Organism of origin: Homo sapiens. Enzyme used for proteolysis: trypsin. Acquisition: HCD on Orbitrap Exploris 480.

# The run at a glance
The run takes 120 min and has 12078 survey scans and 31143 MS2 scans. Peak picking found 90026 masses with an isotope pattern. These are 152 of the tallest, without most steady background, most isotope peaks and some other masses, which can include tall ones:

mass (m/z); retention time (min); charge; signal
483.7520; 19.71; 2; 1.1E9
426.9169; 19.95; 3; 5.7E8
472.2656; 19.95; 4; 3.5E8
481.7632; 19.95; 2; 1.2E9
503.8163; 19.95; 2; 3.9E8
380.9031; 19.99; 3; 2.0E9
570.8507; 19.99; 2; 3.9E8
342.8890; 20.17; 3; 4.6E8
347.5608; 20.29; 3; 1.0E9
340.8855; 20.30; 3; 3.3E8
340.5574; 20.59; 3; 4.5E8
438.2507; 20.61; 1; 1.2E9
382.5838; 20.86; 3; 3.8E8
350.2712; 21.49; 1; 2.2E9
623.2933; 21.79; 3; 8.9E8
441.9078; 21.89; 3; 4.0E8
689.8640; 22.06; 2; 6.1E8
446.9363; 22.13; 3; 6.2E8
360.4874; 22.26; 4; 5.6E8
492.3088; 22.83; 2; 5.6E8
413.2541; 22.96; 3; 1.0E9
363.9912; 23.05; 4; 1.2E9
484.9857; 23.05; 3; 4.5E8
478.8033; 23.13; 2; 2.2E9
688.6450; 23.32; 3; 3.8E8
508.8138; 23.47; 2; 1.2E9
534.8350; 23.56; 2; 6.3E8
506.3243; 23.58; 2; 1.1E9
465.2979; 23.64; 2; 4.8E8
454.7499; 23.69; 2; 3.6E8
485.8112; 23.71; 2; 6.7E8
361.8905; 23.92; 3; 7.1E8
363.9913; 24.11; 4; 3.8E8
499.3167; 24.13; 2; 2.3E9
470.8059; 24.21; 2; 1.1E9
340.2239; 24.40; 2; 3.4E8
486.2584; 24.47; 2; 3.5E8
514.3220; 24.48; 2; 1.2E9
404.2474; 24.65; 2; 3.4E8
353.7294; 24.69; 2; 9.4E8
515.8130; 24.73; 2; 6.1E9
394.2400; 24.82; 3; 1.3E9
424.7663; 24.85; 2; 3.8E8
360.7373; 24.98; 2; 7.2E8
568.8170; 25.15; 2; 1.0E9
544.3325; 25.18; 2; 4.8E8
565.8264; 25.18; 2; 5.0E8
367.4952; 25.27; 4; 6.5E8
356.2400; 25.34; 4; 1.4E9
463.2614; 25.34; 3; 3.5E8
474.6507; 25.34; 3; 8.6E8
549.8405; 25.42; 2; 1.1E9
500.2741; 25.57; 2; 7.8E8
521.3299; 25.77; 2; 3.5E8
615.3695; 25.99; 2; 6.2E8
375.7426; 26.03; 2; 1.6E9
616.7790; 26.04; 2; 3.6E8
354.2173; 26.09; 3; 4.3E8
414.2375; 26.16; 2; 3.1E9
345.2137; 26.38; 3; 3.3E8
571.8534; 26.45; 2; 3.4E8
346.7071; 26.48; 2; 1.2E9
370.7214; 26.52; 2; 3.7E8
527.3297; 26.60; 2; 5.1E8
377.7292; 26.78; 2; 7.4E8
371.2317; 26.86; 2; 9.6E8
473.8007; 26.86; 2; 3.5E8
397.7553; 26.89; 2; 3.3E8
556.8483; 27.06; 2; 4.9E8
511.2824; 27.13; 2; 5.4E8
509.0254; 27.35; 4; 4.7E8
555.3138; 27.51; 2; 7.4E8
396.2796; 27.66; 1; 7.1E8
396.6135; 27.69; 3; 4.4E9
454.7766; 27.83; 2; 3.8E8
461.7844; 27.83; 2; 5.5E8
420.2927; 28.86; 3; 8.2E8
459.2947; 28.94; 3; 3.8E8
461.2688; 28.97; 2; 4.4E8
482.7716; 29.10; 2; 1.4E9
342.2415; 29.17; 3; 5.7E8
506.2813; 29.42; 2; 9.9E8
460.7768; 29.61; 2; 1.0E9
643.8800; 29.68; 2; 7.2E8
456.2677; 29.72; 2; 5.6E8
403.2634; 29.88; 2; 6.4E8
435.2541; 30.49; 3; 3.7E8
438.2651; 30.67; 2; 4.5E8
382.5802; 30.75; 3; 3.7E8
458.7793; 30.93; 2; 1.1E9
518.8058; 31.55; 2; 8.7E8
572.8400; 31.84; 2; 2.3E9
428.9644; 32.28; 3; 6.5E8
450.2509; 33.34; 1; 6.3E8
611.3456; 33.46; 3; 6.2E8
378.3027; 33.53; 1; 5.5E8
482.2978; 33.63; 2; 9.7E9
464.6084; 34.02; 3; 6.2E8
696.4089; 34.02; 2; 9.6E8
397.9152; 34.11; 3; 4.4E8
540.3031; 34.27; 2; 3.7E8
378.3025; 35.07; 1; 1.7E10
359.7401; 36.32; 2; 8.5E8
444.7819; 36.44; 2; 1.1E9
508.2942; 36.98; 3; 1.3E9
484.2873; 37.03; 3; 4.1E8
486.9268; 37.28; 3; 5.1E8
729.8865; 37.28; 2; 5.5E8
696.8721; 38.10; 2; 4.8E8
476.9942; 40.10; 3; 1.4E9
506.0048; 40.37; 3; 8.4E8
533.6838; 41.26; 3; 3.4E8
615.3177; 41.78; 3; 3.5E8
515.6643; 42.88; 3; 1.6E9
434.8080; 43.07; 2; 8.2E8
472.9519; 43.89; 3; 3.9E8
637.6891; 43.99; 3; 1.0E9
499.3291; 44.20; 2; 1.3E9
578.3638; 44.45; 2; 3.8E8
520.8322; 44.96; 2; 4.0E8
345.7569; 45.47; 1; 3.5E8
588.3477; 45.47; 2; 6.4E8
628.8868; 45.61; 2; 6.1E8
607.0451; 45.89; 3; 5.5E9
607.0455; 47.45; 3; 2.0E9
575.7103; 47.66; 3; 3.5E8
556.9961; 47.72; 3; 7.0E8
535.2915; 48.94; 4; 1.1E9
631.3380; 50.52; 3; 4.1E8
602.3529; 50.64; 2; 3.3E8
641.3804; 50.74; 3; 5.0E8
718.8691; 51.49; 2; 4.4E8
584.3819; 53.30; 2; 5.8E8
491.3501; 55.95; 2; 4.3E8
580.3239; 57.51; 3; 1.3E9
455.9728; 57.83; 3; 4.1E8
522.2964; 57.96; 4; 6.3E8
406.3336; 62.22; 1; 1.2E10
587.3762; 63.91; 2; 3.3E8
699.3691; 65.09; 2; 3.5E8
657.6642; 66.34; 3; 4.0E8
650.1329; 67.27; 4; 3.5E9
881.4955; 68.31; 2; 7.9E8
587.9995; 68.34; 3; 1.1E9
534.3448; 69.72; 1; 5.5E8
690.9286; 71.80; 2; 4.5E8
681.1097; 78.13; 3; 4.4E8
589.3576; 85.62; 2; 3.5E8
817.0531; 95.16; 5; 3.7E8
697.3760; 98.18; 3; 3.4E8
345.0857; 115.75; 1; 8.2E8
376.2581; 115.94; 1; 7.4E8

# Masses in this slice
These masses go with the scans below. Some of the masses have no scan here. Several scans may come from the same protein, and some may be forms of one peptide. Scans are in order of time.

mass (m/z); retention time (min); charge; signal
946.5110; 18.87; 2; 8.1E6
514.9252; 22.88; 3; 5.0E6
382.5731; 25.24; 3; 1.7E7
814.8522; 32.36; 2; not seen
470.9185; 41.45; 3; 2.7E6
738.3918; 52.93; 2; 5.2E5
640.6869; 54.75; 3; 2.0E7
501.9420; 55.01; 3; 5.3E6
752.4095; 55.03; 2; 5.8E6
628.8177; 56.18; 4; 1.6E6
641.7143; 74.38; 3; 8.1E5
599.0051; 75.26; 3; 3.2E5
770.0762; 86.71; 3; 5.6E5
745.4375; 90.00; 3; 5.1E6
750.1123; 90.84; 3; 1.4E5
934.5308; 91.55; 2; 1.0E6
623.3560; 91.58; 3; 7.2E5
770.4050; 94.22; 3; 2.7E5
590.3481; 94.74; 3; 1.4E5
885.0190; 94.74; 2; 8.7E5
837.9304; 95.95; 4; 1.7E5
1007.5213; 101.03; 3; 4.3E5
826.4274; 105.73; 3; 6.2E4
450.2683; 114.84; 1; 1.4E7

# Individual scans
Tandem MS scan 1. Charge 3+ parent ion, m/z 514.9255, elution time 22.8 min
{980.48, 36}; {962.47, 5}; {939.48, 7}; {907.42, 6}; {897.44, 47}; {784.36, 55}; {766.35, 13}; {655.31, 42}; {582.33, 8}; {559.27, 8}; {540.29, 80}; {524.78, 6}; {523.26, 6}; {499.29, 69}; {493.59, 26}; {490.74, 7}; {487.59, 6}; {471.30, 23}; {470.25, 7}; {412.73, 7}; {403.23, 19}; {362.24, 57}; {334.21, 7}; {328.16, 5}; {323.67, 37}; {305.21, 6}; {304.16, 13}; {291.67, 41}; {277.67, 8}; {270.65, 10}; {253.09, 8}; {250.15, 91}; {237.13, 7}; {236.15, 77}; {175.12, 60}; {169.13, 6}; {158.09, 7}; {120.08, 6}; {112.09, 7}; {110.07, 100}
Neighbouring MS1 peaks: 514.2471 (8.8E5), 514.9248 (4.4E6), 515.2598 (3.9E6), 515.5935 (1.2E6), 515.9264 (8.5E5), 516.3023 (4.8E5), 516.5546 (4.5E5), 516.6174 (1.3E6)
Rank 1: [+304.2071]-GHM[+15.9949]LEN[+0.9840]HVER (very high)
Ion assignments:
- 110.07: imm H
- 112.09: imm R-17
- 158.09: y1-17
- 175.12: y1
- 237.13: int(HV)
- 250.15: b2^2
- 253.09: int(N[+0.9840]H)
- 270.65: y4^2
- 304.16: y2
- 305.21: tag ion
- 323.67: b3^2
- 328.16: y5^2
- 362.24: b1
- 403.23: y3
- 471.30: a2
- 493.59: precursor-64^3
- 499.29: b2
- 523.26: y4-17
- 540.29: y4
- 582.33: b3-64
- 655.31: y5
- 766.35: y6-18
- 784.36: y6
- 897.44: y7
- 939.48: b6-64
- 980.48: y8-64

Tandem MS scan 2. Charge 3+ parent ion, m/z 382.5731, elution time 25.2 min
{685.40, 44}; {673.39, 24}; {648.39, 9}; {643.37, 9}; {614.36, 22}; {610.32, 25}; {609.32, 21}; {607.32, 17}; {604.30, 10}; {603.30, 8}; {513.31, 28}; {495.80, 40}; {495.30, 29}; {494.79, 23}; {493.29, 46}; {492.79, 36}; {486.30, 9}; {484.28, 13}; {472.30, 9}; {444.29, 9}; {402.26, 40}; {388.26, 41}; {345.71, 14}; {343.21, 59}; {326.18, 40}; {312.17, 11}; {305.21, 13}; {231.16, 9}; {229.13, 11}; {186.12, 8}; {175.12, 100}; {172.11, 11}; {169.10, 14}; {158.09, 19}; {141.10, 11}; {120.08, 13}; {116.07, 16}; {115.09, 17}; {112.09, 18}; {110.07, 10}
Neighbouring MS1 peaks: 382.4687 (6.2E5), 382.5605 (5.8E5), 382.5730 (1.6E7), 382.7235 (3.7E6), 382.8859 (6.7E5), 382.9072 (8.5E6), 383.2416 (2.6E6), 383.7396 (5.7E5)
Rank 1: [+304.2071]-RATGIPAR (very high)
Ion assignments:
- 112.09: imm R-17
- 141.10: int(PA-28)
- 158.09: y1-17
- 169.10: int(PA)
- 172.11: y3^2
- 175.12: y1
- 229.13: y2-17
- 231.16: b1^2
- 305.21: tag ion
- 326.18: y3-17
- 343.21: y3
- 345.71: b4^2
- 402.26: b5^2
- 486.30: b7^2
- 513.31: y5
- 614.36: y6
- 673.39: b4-17
- 685.40: y7

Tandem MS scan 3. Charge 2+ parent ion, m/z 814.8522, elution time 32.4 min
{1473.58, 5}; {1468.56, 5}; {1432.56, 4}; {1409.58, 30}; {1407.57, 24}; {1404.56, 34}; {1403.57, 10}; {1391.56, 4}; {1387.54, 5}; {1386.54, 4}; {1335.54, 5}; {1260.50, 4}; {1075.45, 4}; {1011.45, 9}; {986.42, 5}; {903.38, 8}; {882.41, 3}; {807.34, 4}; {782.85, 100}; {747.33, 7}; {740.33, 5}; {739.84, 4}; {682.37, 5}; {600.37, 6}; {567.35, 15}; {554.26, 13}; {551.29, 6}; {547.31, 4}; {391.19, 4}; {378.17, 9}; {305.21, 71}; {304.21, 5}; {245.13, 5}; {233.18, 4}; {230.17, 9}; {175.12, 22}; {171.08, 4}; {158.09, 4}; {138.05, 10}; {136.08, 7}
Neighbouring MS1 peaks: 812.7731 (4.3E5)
Rank 1: [+304.2071]-C[+57.0215]NM[+15.9949]GYEYSER (high)
Ion assignments:
- 136.08: imm Y
- 158.09: y1-17
- 175.12: y1
- 305.21: tag ion
- 391.19: y3
- 551.29: a2
- 554.26: y4
- 782.85: precursor-64^2
- 882.41: b5-64
- 903.38: y7
- 986.42: y8-64
- 1011.45: b6-64
- 1075.45: b6

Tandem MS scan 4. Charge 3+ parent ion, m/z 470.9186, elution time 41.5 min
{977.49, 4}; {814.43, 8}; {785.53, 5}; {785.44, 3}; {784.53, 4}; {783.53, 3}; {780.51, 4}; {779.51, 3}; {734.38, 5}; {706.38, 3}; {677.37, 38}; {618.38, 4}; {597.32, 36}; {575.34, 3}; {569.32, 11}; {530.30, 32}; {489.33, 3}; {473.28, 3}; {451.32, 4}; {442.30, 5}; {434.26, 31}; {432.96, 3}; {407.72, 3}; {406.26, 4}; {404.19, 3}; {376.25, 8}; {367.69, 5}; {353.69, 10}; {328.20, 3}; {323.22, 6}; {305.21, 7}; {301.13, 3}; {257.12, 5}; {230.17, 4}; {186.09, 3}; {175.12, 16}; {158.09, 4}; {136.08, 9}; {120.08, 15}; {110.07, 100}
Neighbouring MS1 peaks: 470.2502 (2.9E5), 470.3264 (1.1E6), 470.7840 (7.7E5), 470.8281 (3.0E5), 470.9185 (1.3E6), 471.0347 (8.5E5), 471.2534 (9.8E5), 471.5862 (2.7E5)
Rank 1: [+304.2071]-EYHFGQAVR (very high)
Ion assignments:
- 110.07: imm H
- 120.08: imm F
- 136.08: imm Y
- 158.09: y1-17
- 175.12: y1
- 186.09: int(GQ)
- 257.12: int(GQA)
- 301.13: int(YH)
- 305.21: tag ion
- 328.20: y3-17
- 367.69: b3^2
- 404.19: int(FGQA)
- 406.26: a1
- 407.72: y7^2
- 434.26: b1
- 473.28: y4
- 530.30: y5
- 569.32: a2
- 597.32: b2
- 677.37: y6
- 706.38: a3
- 734.38: b3
- 814.43: y7
- 977.49: y8

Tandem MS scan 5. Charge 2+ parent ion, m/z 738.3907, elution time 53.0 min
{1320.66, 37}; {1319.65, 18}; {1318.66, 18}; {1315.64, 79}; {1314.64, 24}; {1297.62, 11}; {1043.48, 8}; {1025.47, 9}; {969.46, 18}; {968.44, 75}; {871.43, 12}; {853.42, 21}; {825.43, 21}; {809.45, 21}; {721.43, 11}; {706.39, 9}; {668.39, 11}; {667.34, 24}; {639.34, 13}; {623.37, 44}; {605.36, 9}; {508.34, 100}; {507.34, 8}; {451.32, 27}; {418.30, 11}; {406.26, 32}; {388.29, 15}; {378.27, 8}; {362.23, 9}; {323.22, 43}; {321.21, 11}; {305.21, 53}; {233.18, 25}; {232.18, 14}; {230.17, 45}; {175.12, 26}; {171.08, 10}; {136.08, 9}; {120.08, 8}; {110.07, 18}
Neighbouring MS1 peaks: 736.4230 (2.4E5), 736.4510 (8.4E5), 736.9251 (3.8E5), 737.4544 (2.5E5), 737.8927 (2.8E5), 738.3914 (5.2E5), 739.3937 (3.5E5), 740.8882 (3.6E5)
Rank 1: [+304.2071]-TTC[+57.0215]WDGK[+304.2071] (very high)
Ion assignments:
- 305.21: tag ion
- 378.27: a1
- 406.26: b1
- 451.32: y1
- 508.34: y2
- 605.36: y3-18
- 623.37: y3
- 639.34: a3
- 667.34: b3
- 809.45: y4
- 825.43: a4
- 853.42: b4
- 968.44: b5
- 1025.47: b6

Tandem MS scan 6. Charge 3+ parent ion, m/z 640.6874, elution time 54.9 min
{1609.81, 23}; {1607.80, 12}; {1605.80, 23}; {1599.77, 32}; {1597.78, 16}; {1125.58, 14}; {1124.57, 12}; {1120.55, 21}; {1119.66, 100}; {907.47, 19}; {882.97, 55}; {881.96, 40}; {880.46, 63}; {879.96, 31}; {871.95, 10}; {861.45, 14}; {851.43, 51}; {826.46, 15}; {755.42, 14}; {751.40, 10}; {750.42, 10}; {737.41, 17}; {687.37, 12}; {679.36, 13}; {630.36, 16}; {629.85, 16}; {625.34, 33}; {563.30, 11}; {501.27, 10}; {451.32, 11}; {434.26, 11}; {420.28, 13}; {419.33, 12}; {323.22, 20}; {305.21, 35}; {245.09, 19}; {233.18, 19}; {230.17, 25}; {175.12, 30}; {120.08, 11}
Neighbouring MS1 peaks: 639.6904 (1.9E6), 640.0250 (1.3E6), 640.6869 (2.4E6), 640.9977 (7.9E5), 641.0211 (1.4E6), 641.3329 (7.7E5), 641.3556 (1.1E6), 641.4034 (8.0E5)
Rank 1: [+304.2071]-TGESVEFVC[+57.0215]K[+304.2071]R (high)
Ion assignments:
- 120.08: imm F
- 175.12: y1
- 305.21: tag ion
- 563.30: y6-17^2
- 679.36: b4
- 750.42: y3-17
- 907.47: b6

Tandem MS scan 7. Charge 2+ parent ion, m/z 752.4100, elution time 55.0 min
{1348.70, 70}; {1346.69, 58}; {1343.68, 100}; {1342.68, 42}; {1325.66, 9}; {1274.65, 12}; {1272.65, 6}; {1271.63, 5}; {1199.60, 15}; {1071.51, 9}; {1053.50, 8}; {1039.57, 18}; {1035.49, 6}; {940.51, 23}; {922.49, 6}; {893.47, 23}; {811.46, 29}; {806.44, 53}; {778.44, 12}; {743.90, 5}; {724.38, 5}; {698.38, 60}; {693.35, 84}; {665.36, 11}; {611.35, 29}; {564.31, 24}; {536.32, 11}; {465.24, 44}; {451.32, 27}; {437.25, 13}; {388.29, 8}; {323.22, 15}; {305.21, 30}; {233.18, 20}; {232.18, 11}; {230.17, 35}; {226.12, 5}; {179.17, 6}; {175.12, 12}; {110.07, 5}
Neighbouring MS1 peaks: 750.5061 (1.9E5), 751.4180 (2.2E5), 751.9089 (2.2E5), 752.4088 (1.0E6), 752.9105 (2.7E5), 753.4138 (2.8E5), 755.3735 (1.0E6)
Rank 1: [+304.2071]-C[+57.0215]VEISC[+57.0215]K[+304.2071] (very high)
Ion assignments:
- 305.21: tag ion
- 437.25: a1
- 451.32: y1
- 465.24: b1
- 536.32: a2
- 564.31: b2
- 611.35: y2
- 665.36: a3
- 693.35: b3
- 698.38: y3
- 743.90: precursor-17^2
- 778.44: a4
- 806.44: b4
- 811.46: y4
- 893.47: b5
- 922.49: y5-18
- 940.51: y5
- 1035.49: b6-18
- 1039.57: y6
- 1053.50: b6

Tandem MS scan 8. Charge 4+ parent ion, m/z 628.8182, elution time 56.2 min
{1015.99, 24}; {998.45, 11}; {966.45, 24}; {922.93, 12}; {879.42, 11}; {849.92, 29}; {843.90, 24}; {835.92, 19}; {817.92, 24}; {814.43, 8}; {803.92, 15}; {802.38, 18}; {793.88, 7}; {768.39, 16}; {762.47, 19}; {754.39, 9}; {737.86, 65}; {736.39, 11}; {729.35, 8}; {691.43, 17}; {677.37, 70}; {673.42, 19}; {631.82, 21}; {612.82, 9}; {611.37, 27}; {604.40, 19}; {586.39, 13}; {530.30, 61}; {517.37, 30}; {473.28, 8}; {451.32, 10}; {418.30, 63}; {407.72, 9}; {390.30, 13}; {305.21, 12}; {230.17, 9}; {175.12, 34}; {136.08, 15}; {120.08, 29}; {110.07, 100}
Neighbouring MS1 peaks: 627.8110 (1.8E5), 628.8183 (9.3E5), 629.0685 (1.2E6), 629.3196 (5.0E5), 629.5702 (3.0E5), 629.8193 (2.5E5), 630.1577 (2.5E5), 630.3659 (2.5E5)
Compared with scan 4, the neutral mass is about 1101.51 Da heavier. The peaks in common include scan 4's y1, y4, y5, y6, y7 and y7^2.
Rank 1: [+304.2071]-IVSSAM[+15.9949]EPDREYHFGQAVR (very high)
Ion assignments:
- 110.07: imm H
- 120.08: imm F
- 136.08: imm Y
- 175.12: y1
- 305.21: tag ion
- 390.30: a1
- 407.72: y7^2
- 418.30: b1
- 473.28: y4
- 517.37: b2
- 530.30: y5
- 586.39: b3-18
- 604.40: b3
- 612.82: precursor-64^4
- 631.82: y10^2
- 673.42: b4-18
- 677.37: y6
- 691.43: b4
- 729.35: y12-17^2
- 737.86: y12^2
- 762.47: b5
- 768.39: b11^2
- 793.88: y13-17^2
- 802.38: y13^2
- 814.43: y7
- 849.92: b12^2
- 966.45: y17-64^2
- 998.45: y17^2

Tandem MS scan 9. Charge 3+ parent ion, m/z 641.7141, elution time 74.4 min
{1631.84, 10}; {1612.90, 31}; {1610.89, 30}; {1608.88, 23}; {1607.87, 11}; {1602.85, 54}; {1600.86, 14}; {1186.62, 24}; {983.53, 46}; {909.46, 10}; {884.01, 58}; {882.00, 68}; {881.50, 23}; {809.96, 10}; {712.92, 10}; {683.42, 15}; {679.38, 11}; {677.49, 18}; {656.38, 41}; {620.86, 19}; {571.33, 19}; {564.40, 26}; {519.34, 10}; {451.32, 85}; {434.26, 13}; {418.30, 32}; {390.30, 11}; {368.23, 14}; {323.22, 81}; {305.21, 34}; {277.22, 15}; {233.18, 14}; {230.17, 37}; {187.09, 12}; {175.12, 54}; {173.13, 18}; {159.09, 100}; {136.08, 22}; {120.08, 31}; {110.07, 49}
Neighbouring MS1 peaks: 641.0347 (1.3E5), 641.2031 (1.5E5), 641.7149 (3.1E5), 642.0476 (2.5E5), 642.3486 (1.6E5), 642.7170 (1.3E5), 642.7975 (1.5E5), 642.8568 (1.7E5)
Rank 1: [+304.2071]-K[+304.2071]GEW[+31.9898]VALNPLR (high)
Ion assignments:
- 159.09: imm W
- 175.12: y1
- 305.21: tag ion
- 368.23: y3-17
- 571.33: b4^2
- 620.86: b5^2
- 656.38: b6^2
- 683.42: y6
- 712.92: b7^2
- 809.96: b9-17^2
- 983.53: y8-17
- 1186.62: y10

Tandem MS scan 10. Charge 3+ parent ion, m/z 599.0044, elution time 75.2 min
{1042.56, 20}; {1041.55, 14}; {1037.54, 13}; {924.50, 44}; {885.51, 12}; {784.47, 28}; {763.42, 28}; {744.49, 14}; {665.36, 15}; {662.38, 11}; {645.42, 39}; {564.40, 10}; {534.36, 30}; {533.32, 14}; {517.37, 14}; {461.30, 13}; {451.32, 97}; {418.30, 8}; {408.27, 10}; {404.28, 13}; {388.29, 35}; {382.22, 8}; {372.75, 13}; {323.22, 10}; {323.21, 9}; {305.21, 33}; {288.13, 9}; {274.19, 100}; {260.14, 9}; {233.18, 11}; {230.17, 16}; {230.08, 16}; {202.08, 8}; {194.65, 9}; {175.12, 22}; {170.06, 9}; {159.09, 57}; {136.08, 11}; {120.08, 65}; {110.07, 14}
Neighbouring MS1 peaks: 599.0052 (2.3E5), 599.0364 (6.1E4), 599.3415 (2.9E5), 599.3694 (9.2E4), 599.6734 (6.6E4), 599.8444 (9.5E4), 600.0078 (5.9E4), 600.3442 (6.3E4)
Rank 1: TK[+304.2071]NDFTWFK[+304.2071] (very high)
Ion assignments:
- 120.08: imm F
- 159.09: imm W
- 305.21: tag ion
- 382.22: b4^2
- 451.32: y1
- 534.36: b2
- 662.38: int(K[+304.2071]ND)
- 763.42: b4
- 784.47: y3
- 885.51: y4

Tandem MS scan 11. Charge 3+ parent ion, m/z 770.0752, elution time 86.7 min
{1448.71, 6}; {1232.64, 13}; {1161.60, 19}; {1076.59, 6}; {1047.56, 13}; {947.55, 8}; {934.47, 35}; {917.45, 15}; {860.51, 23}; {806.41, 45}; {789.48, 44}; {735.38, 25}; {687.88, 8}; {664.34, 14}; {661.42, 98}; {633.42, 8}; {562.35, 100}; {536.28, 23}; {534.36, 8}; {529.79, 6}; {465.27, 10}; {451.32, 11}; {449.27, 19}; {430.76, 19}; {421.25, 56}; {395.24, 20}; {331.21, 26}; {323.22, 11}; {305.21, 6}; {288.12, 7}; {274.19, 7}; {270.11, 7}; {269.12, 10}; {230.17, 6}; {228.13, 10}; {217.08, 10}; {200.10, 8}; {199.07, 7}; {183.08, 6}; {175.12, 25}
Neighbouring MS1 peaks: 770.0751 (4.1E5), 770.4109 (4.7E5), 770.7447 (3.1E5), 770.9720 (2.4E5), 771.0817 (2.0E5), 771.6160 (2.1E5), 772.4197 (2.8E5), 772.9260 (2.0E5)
Rank 1: [+304.2071]-GSLVQASEANLQAAQDFVR (very high)
Ion assignments:
- 175.12: y1
- 199.07: int(SE-18)
- 200.10: int(QA)
- 217.08: int(SE)
- 228.13: int(VQ)
- 270.11: int(ASE-18)
- 274.19: y2
- 288.12: int(ASE)
- 305.21: tag ion
- 421.25: y3
- 449.27: b2
- 534.36: a3
- 536.28: y4
- 562.35: b3
- 633.42: a4
- 661.42: b4
- 664.34: y5
- 735.38: y6
- 789.48: b5
- 806.41: y7
- 860.51: b6
- 917.45: y8-17
- 934.47: y8
- 947.55: b7
- 1047.56: y9
- 1076.59: b8
- 1161.60: y10
- 1232.64: y11
- 1448.71: y13

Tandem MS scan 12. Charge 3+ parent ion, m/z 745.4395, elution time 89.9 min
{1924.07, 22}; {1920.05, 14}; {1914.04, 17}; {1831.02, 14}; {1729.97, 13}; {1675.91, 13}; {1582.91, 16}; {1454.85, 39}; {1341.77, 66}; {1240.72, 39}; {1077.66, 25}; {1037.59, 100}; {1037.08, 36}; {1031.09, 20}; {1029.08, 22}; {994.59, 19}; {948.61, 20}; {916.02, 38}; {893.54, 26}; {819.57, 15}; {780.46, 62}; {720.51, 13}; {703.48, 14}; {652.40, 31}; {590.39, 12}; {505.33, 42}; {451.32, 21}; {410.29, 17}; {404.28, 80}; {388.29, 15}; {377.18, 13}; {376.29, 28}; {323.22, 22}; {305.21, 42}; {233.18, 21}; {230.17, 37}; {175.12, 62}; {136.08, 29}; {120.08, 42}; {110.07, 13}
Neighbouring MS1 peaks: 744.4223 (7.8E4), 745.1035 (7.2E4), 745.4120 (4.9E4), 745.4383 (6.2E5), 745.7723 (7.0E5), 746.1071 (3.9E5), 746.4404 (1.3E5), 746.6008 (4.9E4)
Rank 1: [+304.2071]-VTFQLTYEEVLK[+304.2071]R (very high)
Ion assignments:
- 120.08: imm F
- 136.08: imm Y
- 175.12: y1
- 305.21: tag ion
- 376.29: a1
- 377.18: int(TFQ)
- 404.28: b1
- 410.29: y4^2
- 505.33: b2
- 590.39: y2-17
- 652.40: b3
- 703.48: y3-17
- 720.51: y3
- 780.46: b4
- 819.57: y4
- 893.54: b5
- 916.02: y12^2
- 948.61: y5
- 994.59: b6
- 1077.66: y6
- 1240.72: y7
- 1341.77: y8
- 1454.85: y9
- 1582.91: y10
- 1729.97: y11
- 1831.02: y12

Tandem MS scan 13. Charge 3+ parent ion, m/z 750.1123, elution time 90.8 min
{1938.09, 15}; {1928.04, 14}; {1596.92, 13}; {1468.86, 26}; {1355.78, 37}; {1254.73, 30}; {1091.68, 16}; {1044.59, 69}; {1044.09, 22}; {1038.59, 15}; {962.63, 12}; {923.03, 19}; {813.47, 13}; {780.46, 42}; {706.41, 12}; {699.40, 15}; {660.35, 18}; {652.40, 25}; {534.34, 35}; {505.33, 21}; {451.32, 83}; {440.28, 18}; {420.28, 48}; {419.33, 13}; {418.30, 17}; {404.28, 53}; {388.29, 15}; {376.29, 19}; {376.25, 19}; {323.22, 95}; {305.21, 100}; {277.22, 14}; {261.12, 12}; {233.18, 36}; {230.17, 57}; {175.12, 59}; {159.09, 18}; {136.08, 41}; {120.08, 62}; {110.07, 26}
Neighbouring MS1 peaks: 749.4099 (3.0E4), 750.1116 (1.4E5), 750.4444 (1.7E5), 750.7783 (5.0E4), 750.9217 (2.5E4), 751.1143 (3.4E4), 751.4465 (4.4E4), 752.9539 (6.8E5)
Compared with scan 12, the neutral mass is about 14.02 Da heavier. The peaks in common include scan 12's b1, b2, b3, b4 and y1. Moved by the same mass: scan 12's y5 to 962.63, y6 to 1091.68, y7 to 1254.73, y8 to 1355.78, y9 to 1468.86.
Rank 1: [+304.2071]-VTFQLTYEE[+14.0157]VLK[+304.2071]R (high)
Ion assignments:
- 120.08: imm F
- 136.08: imm Y
- 175.12: y1
- 305.21: tag ion
- 376.29: a1
- 404.28: b1
- 505.33: b2
- 652.40: b3
- 780.46: b4
- 923.03: y12^2
- 962.63: y5
- 1091.68: y6
- 1254.73: y7
- 1355.78: y8
- 1468.86: y9
- 1596.92: y10

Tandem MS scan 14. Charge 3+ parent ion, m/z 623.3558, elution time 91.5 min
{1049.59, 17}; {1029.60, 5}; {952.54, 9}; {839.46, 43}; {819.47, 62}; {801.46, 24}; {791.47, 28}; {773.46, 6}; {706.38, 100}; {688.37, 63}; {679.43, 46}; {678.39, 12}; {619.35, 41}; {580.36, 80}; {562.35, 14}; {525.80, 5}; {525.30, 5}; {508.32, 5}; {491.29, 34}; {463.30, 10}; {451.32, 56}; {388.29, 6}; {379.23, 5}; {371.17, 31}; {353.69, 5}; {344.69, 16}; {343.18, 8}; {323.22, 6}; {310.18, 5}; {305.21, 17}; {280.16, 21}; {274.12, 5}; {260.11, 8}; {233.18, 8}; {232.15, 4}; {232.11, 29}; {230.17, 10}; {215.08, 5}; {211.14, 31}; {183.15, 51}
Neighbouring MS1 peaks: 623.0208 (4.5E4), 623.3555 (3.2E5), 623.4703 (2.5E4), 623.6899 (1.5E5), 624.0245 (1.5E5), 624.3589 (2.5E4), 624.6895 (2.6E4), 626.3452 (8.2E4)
Rank 1: [+304.2071]-WQSIPLC[+57.0215]VEK[+304.2071] (very high)
Ion assignments:
- 183.15: int(IP-28)
- 211.14: int(IP)
- 232.11: int(C[+57.0215]V-28)
- 260.11: int(C[+57.0215]V)
- 274.12: int(LC[+57.0215])
- 305.21: tag ion
- 371.17: int(PLC[+57.0215])
- 451.32: y1
- 463.30: a1
- 491.29: b1
- 525.30: y6^2
- 525.80: y6^2 isotope
- 562.35: y2-18
- 580.36: y2
- 619.35: b2
- 678.39: a3
- 679.43: y3
- 688.37: b3-18
- 706.38: b3
- 791.47: a4
- 801.46: b4-18
- 819.47: b4
- 839.46: y4
- 952.54: y5
- 1029.60: b6
- 1049.59: y6

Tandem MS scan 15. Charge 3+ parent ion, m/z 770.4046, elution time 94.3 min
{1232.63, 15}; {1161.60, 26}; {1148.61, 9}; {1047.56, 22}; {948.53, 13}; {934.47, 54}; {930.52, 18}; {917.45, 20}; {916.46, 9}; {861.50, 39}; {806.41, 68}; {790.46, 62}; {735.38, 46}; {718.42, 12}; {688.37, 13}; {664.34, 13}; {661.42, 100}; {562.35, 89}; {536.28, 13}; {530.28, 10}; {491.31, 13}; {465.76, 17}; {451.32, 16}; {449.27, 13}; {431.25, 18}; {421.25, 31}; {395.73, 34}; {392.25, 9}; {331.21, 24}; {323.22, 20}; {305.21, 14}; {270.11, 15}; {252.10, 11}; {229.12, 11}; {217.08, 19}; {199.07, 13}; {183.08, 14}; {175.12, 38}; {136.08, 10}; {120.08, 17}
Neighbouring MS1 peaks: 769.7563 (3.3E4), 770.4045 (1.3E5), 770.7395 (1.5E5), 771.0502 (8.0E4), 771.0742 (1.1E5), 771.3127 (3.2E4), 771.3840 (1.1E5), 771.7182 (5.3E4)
Against scan 11, this peptide measures about 0.99 Da heavier. Shared peaks include that scan's y4, y5, y6, y7, y8, y9, y10 and y11. Moved by the same mass: that scan's b5 to 790.46, b6 to 861.50, b7 to 948.53.
Rank 1: [+304.2071]-GSLVQ[+0.9840]ASEANLQAAQDFVR (very high)
Ion assignments:
- 120.08: imm F
- 175.12: y1
- 199.07: int(SE-18)
- 217.08: int(SE)
- 229.12: int(VQ[+0.9840])
- 305.21: tag ion
- 421.25: y3
- 431.25: b2-18
- 449.27: b2
- 536.28: y4
- 562.35: b3
- 661.42: b4
- 664.34: y5
- 735.38: y6
- 790.46: b5
- 806.41: y7
- 861.50: b6
- 916.46: y8-18
- 917.45: y8-17
- 930.52: b7-18
- 934.47: y8
- 948.53: b7
- 1047.56: y9
- 1148.61: b9
- 1161.60: y10
- 1232.63: y11

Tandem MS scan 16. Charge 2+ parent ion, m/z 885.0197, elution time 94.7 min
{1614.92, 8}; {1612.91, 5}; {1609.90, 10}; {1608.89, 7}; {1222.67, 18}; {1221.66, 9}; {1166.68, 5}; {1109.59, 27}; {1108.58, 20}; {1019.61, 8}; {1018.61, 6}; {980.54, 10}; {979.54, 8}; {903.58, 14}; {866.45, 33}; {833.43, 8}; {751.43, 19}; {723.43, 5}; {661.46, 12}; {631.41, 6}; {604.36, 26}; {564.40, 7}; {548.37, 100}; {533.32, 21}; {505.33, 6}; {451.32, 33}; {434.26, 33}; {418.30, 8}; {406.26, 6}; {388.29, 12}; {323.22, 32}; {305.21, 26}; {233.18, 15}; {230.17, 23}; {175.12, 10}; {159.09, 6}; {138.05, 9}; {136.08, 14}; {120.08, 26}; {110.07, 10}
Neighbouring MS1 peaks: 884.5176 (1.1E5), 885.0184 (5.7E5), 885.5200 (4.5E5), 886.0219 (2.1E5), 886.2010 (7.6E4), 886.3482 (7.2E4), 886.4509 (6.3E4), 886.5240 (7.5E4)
Rank 1: [+304.2071]-EVAFDLEIPK[+304.2071] (very high)
Ion assignments:
- 120.08: imm F
- 305.21: tag ion
- 406.26: a1
- 434.26: b1
- 451.32: y1
- 505.33: a2
- 533.32: b2
- 548.37: y2
- 604.36: b3
- 661.46: y3
- 723.43: a4
- 751.43: b4
- 866.45: b5
- 903.58: y5
- 979.54: b6
- 980.54: b6 isotope
- 1018.61: y6
- 1108.58: b7
- 1109.59: b7 isotope
- 1221.66: b8

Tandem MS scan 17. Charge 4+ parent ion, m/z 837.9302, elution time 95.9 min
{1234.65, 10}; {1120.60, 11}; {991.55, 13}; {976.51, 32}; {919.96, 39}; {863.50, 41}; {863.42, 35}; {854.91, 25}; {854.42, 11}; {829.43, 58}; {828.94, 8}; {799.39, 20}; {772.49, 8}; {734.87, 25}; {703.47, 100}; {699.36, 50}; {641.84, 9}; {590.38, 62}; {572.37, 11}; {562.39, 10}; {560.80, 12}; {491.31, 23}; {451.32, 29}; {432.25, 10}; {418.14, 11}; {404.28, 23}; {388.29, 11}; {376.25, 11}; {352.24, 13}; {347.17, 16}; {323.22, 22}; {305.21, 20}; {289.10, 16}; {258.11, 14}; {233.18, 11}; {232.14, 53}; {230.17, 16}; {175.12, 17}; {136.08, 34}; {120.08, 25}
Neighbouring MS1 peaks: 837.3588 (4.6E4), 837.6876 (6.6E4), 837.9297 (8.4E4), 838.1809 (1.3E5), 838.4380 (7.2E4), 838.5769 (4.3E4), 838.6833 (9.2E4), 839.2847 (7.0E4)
Rank 1: [+304.2071]-VSVLC[+57.0215]QENYLIQEGEEITC[+57.0215]K[+304.2071]DGR (very high)
Ion assignments:
- 136.08: imm Y
- 175.12: y1
- 232.14: y2
- 258.11: int(QE)
- 289.10: int(C[+57.0215]Q)
- 305.21: tag ion
- 347.17: y3
- 404.28: b1
- 418.14: int(C[+57.0215]QE)
- 491.31: b2
- 562.39: a3
- 572.37: b3-18
- 590.38: b3
- 641.84: y8^2
- 703.47: b4
- 734.87: y10^2
- 799.39: y11^2
- 854.42: y12-18^2
- 854.91: y12-17^2
- 863.42: y12^2
- 863.50: b5
- 919.96: y13^2
- 976.51: y14^2
- 991.55: b6
- 1120.60: b7
- 1234.65: b8

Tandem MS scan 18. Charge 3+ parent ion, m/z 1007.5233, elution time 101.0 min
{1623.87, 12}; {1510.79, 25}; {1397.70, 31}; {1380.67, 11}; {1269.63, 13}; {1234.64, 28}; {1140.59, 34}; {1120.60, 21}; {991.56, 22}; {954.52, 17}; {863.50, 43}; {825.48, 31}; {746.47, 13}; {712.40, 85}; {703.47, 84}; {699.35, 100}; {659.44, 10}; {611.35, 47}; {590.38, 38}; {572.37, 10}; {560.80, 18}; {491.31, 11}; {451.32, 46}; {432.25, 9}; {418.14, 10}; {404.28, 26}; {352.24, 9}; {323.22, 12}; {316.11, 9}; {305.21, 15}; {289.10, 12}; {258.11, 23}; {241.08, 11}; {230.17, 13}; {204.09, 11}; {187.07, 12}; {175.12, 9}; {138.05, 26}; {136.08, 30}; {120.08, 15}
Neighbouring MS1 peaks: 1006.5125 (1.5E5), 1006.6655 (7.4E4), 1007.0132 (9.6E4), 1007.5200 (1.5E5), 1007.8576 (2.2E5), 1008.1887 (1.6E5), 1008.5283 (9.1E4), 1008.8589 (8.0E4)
Compared with scan 17, this peptide measures about 328.14 Da lighter. The peaks in common include that scan's b1, b2, b3, b4, b5, b6, b7 and b8.
Rank 1: [+304.2071]-VSVLC[+57.0215]QENYLIQEGEEITC[+57.0215]K[+304.2071] (very high)
Ion assignments:
- 136.08: imm Y
- 187.07: int(EG)
- 258.11: int(QE)
- 289.10: int(C[+57.0215]Q)
- 305.21: tag ion
- 316.11: int(EGE)
- 404.28: b1
- 418.14: int(C[+57.0215]QE)
- 451.32: y1
- 491.31: b2
- 572.37: b3-18
- 590.38: b3
- 611.35: y2
- 703.47: b4
- 712.40: y3
- 825.48: y4
- 863.50: b5
- 954.52: y5
- 991.56: b6
- 1120.60: b7
- 1140.59: y7
- 1234.64: b8
- 1269.63: y8
- 1380.67: b9-17
- 1397.70: b9
- 1510.79: b10
- 1623.87: b11

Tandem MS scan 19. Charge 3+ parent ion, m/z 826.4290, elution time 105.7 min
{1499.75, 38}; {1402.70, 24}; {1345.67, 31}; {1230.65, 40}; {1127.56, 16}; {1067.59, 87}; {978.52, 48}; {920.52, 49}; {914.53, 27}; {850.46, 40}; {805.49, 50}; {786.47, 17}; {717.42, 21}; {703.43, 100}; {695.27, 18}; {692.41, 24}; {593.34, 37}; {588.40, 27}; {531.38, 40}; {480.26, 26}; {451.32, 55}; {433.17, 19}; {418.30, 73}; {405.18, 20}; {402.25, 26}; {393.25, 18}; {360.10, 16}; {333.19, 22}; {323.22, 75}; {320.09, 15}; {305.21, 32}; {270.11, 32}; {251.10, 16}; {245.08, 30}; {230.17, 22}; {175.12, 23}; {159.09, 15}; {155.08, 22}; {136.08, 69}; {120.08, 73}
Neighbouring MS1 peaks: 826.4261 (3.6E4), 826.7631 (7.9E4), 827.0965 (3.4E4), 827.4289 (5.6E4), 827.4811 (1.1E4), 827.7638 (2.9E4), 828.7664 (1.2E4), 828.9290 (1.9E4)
Rank 1: [+304.2071]-ILGDM[+15.9949]QPGDYFDLVLFGTR (very high)
Ion assignments:
- 120.08: imm F
- 136.08: imm Y
- 155.08: int(PG)
- 175.12: y1
- 270.11: int(PGD)
- 305.21: tag ion
- 320.09: int(GDM[+15.9949])
- 333.19: y3
- 418.30: b1
- 433.17: int(LGDM[+15.9949])
- 480.26: y4
- 531.38: b2
- 588.40: b3
- 593.34: y5
- 692.41: y6
- 695.27: int(PGDYFD)
- 703.43: b4
- 786.47: b5-64
- 805.49: y7
- 850.46: b5
- 914.53: b6-64
- 920.52: y8
- 978.52: b6
- 1067.59: y9
- 1230.65: y10
- 1345.67: y11
- 1402.70: y12
- 1499.75: y13

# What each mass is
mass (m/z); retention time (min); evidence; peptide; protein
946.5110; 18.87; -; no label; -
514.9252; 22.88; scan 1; [+304.2071]-GHM[+15.9949]LEN[+0.9840]HVER; ITIH1
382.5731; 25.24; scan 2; [+304.2071]-RATGIPAR; IGKV3D-11 (or a close relative)
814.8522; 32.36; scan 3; [+304.2071]-C[+57.0215]NM[+15.9949]GYEYSER; CFH
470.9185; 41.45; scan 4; [+304.2071]-EYHFGQAVR; CFH
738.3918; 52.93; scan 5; [+304.2071]-TTC[+57.0215]WDGK[+304.2071]; CFH (or a close relative)
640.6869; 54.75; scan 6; [+304.2071]-TGESVEFVC[+57.0215]K[+304.2071]R; CFH
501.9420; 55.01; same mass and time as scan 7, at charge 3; [+304.2071]-C[+57.0215]VEISC[+57.0215]K[+304.2071]; CFH
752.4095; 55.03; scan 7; [+304.2071]-C[+57.0215]VEISC[+57.0215]K[+304.2071]; CFH
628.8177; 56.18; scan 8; [+304.2071]-IVSSAM[+15.9949]EPDREYHFGQAVR; CFH
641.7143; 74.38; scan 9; [+304.2071]-K[+304.2071]GEW[+31.9898]VALNPLR; CFH
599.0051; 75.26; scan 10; TK[+304.2071]NDFTWFK[+304.2071]; CFH
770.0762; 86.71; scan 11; [+304.2071]-GSLVQASEANLQAAQDFVR; ITIH1
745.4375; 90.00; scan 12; [+304.2071]-VTFQLTYEEVLK[+304.2071]R; ITIH1
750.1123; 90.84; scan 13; [+304.2071]-VTFQLTYEE[+14.0157]VLK[+304.2071]R; ITIH1
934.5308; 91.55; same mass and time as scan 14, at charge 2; [+304.2071]-WQSIPLC[+57.0215]VEK[+304.2071]; CFH
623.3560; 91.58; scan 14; [+304.2071]-WQSIPLC[+57.0215]VEK[+304.2071]; CFH
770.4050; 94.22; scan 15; [+304.2071]-GSLVQ[+0.9840]ASEANLQAAQDFVR; ITIH1
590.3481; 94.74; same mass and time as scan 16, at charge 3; [+304.2071]-EVAFDLEIPK[+304.2071]; ITIH1
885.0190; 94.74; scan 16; [+304.2071]-EVAFDLEIPK[+304.2071]; ITIH1
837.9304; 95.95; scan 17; [+304.2071]-VSVLC[+57.0215]QENYLIQEGEEITC[+57.0215]K[+304.2071]DGR; CFH
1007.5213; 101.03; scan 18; [+304.2071]-VSVLC[+57.0215]QENYLIQEGEEITC[+57.0215]K[+304.2071]; CFH
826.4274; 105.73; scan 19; [+304.2071]-ILGDM[+15.9949]QPGDYFDLVLFGTR; ITIH1
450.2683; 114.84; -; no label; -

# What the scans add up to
- Scans 1, 11, 12, 13, 15, 16 and 19: 5 peptides of Inter-alpha-trypsin inhibitor heavy chain H1 (ITIH1, P19827). These scans cover residues 84-93, 158-170, 318-336, 342-360 and 555-564 of its 911 residues.
- Scans 3, 4, 5, 6, 7, 8, 9, 10, 14, 17 and 18: 11 peptides of Complement factor H (CFH, P08603). These scans cover residues 68-78, 157-175, 205-211, 237-246, 519-527, 835-867, 1193-1203 and 1216-1222 of its 1231 residues. 1 of the peptides could also come from a close relative.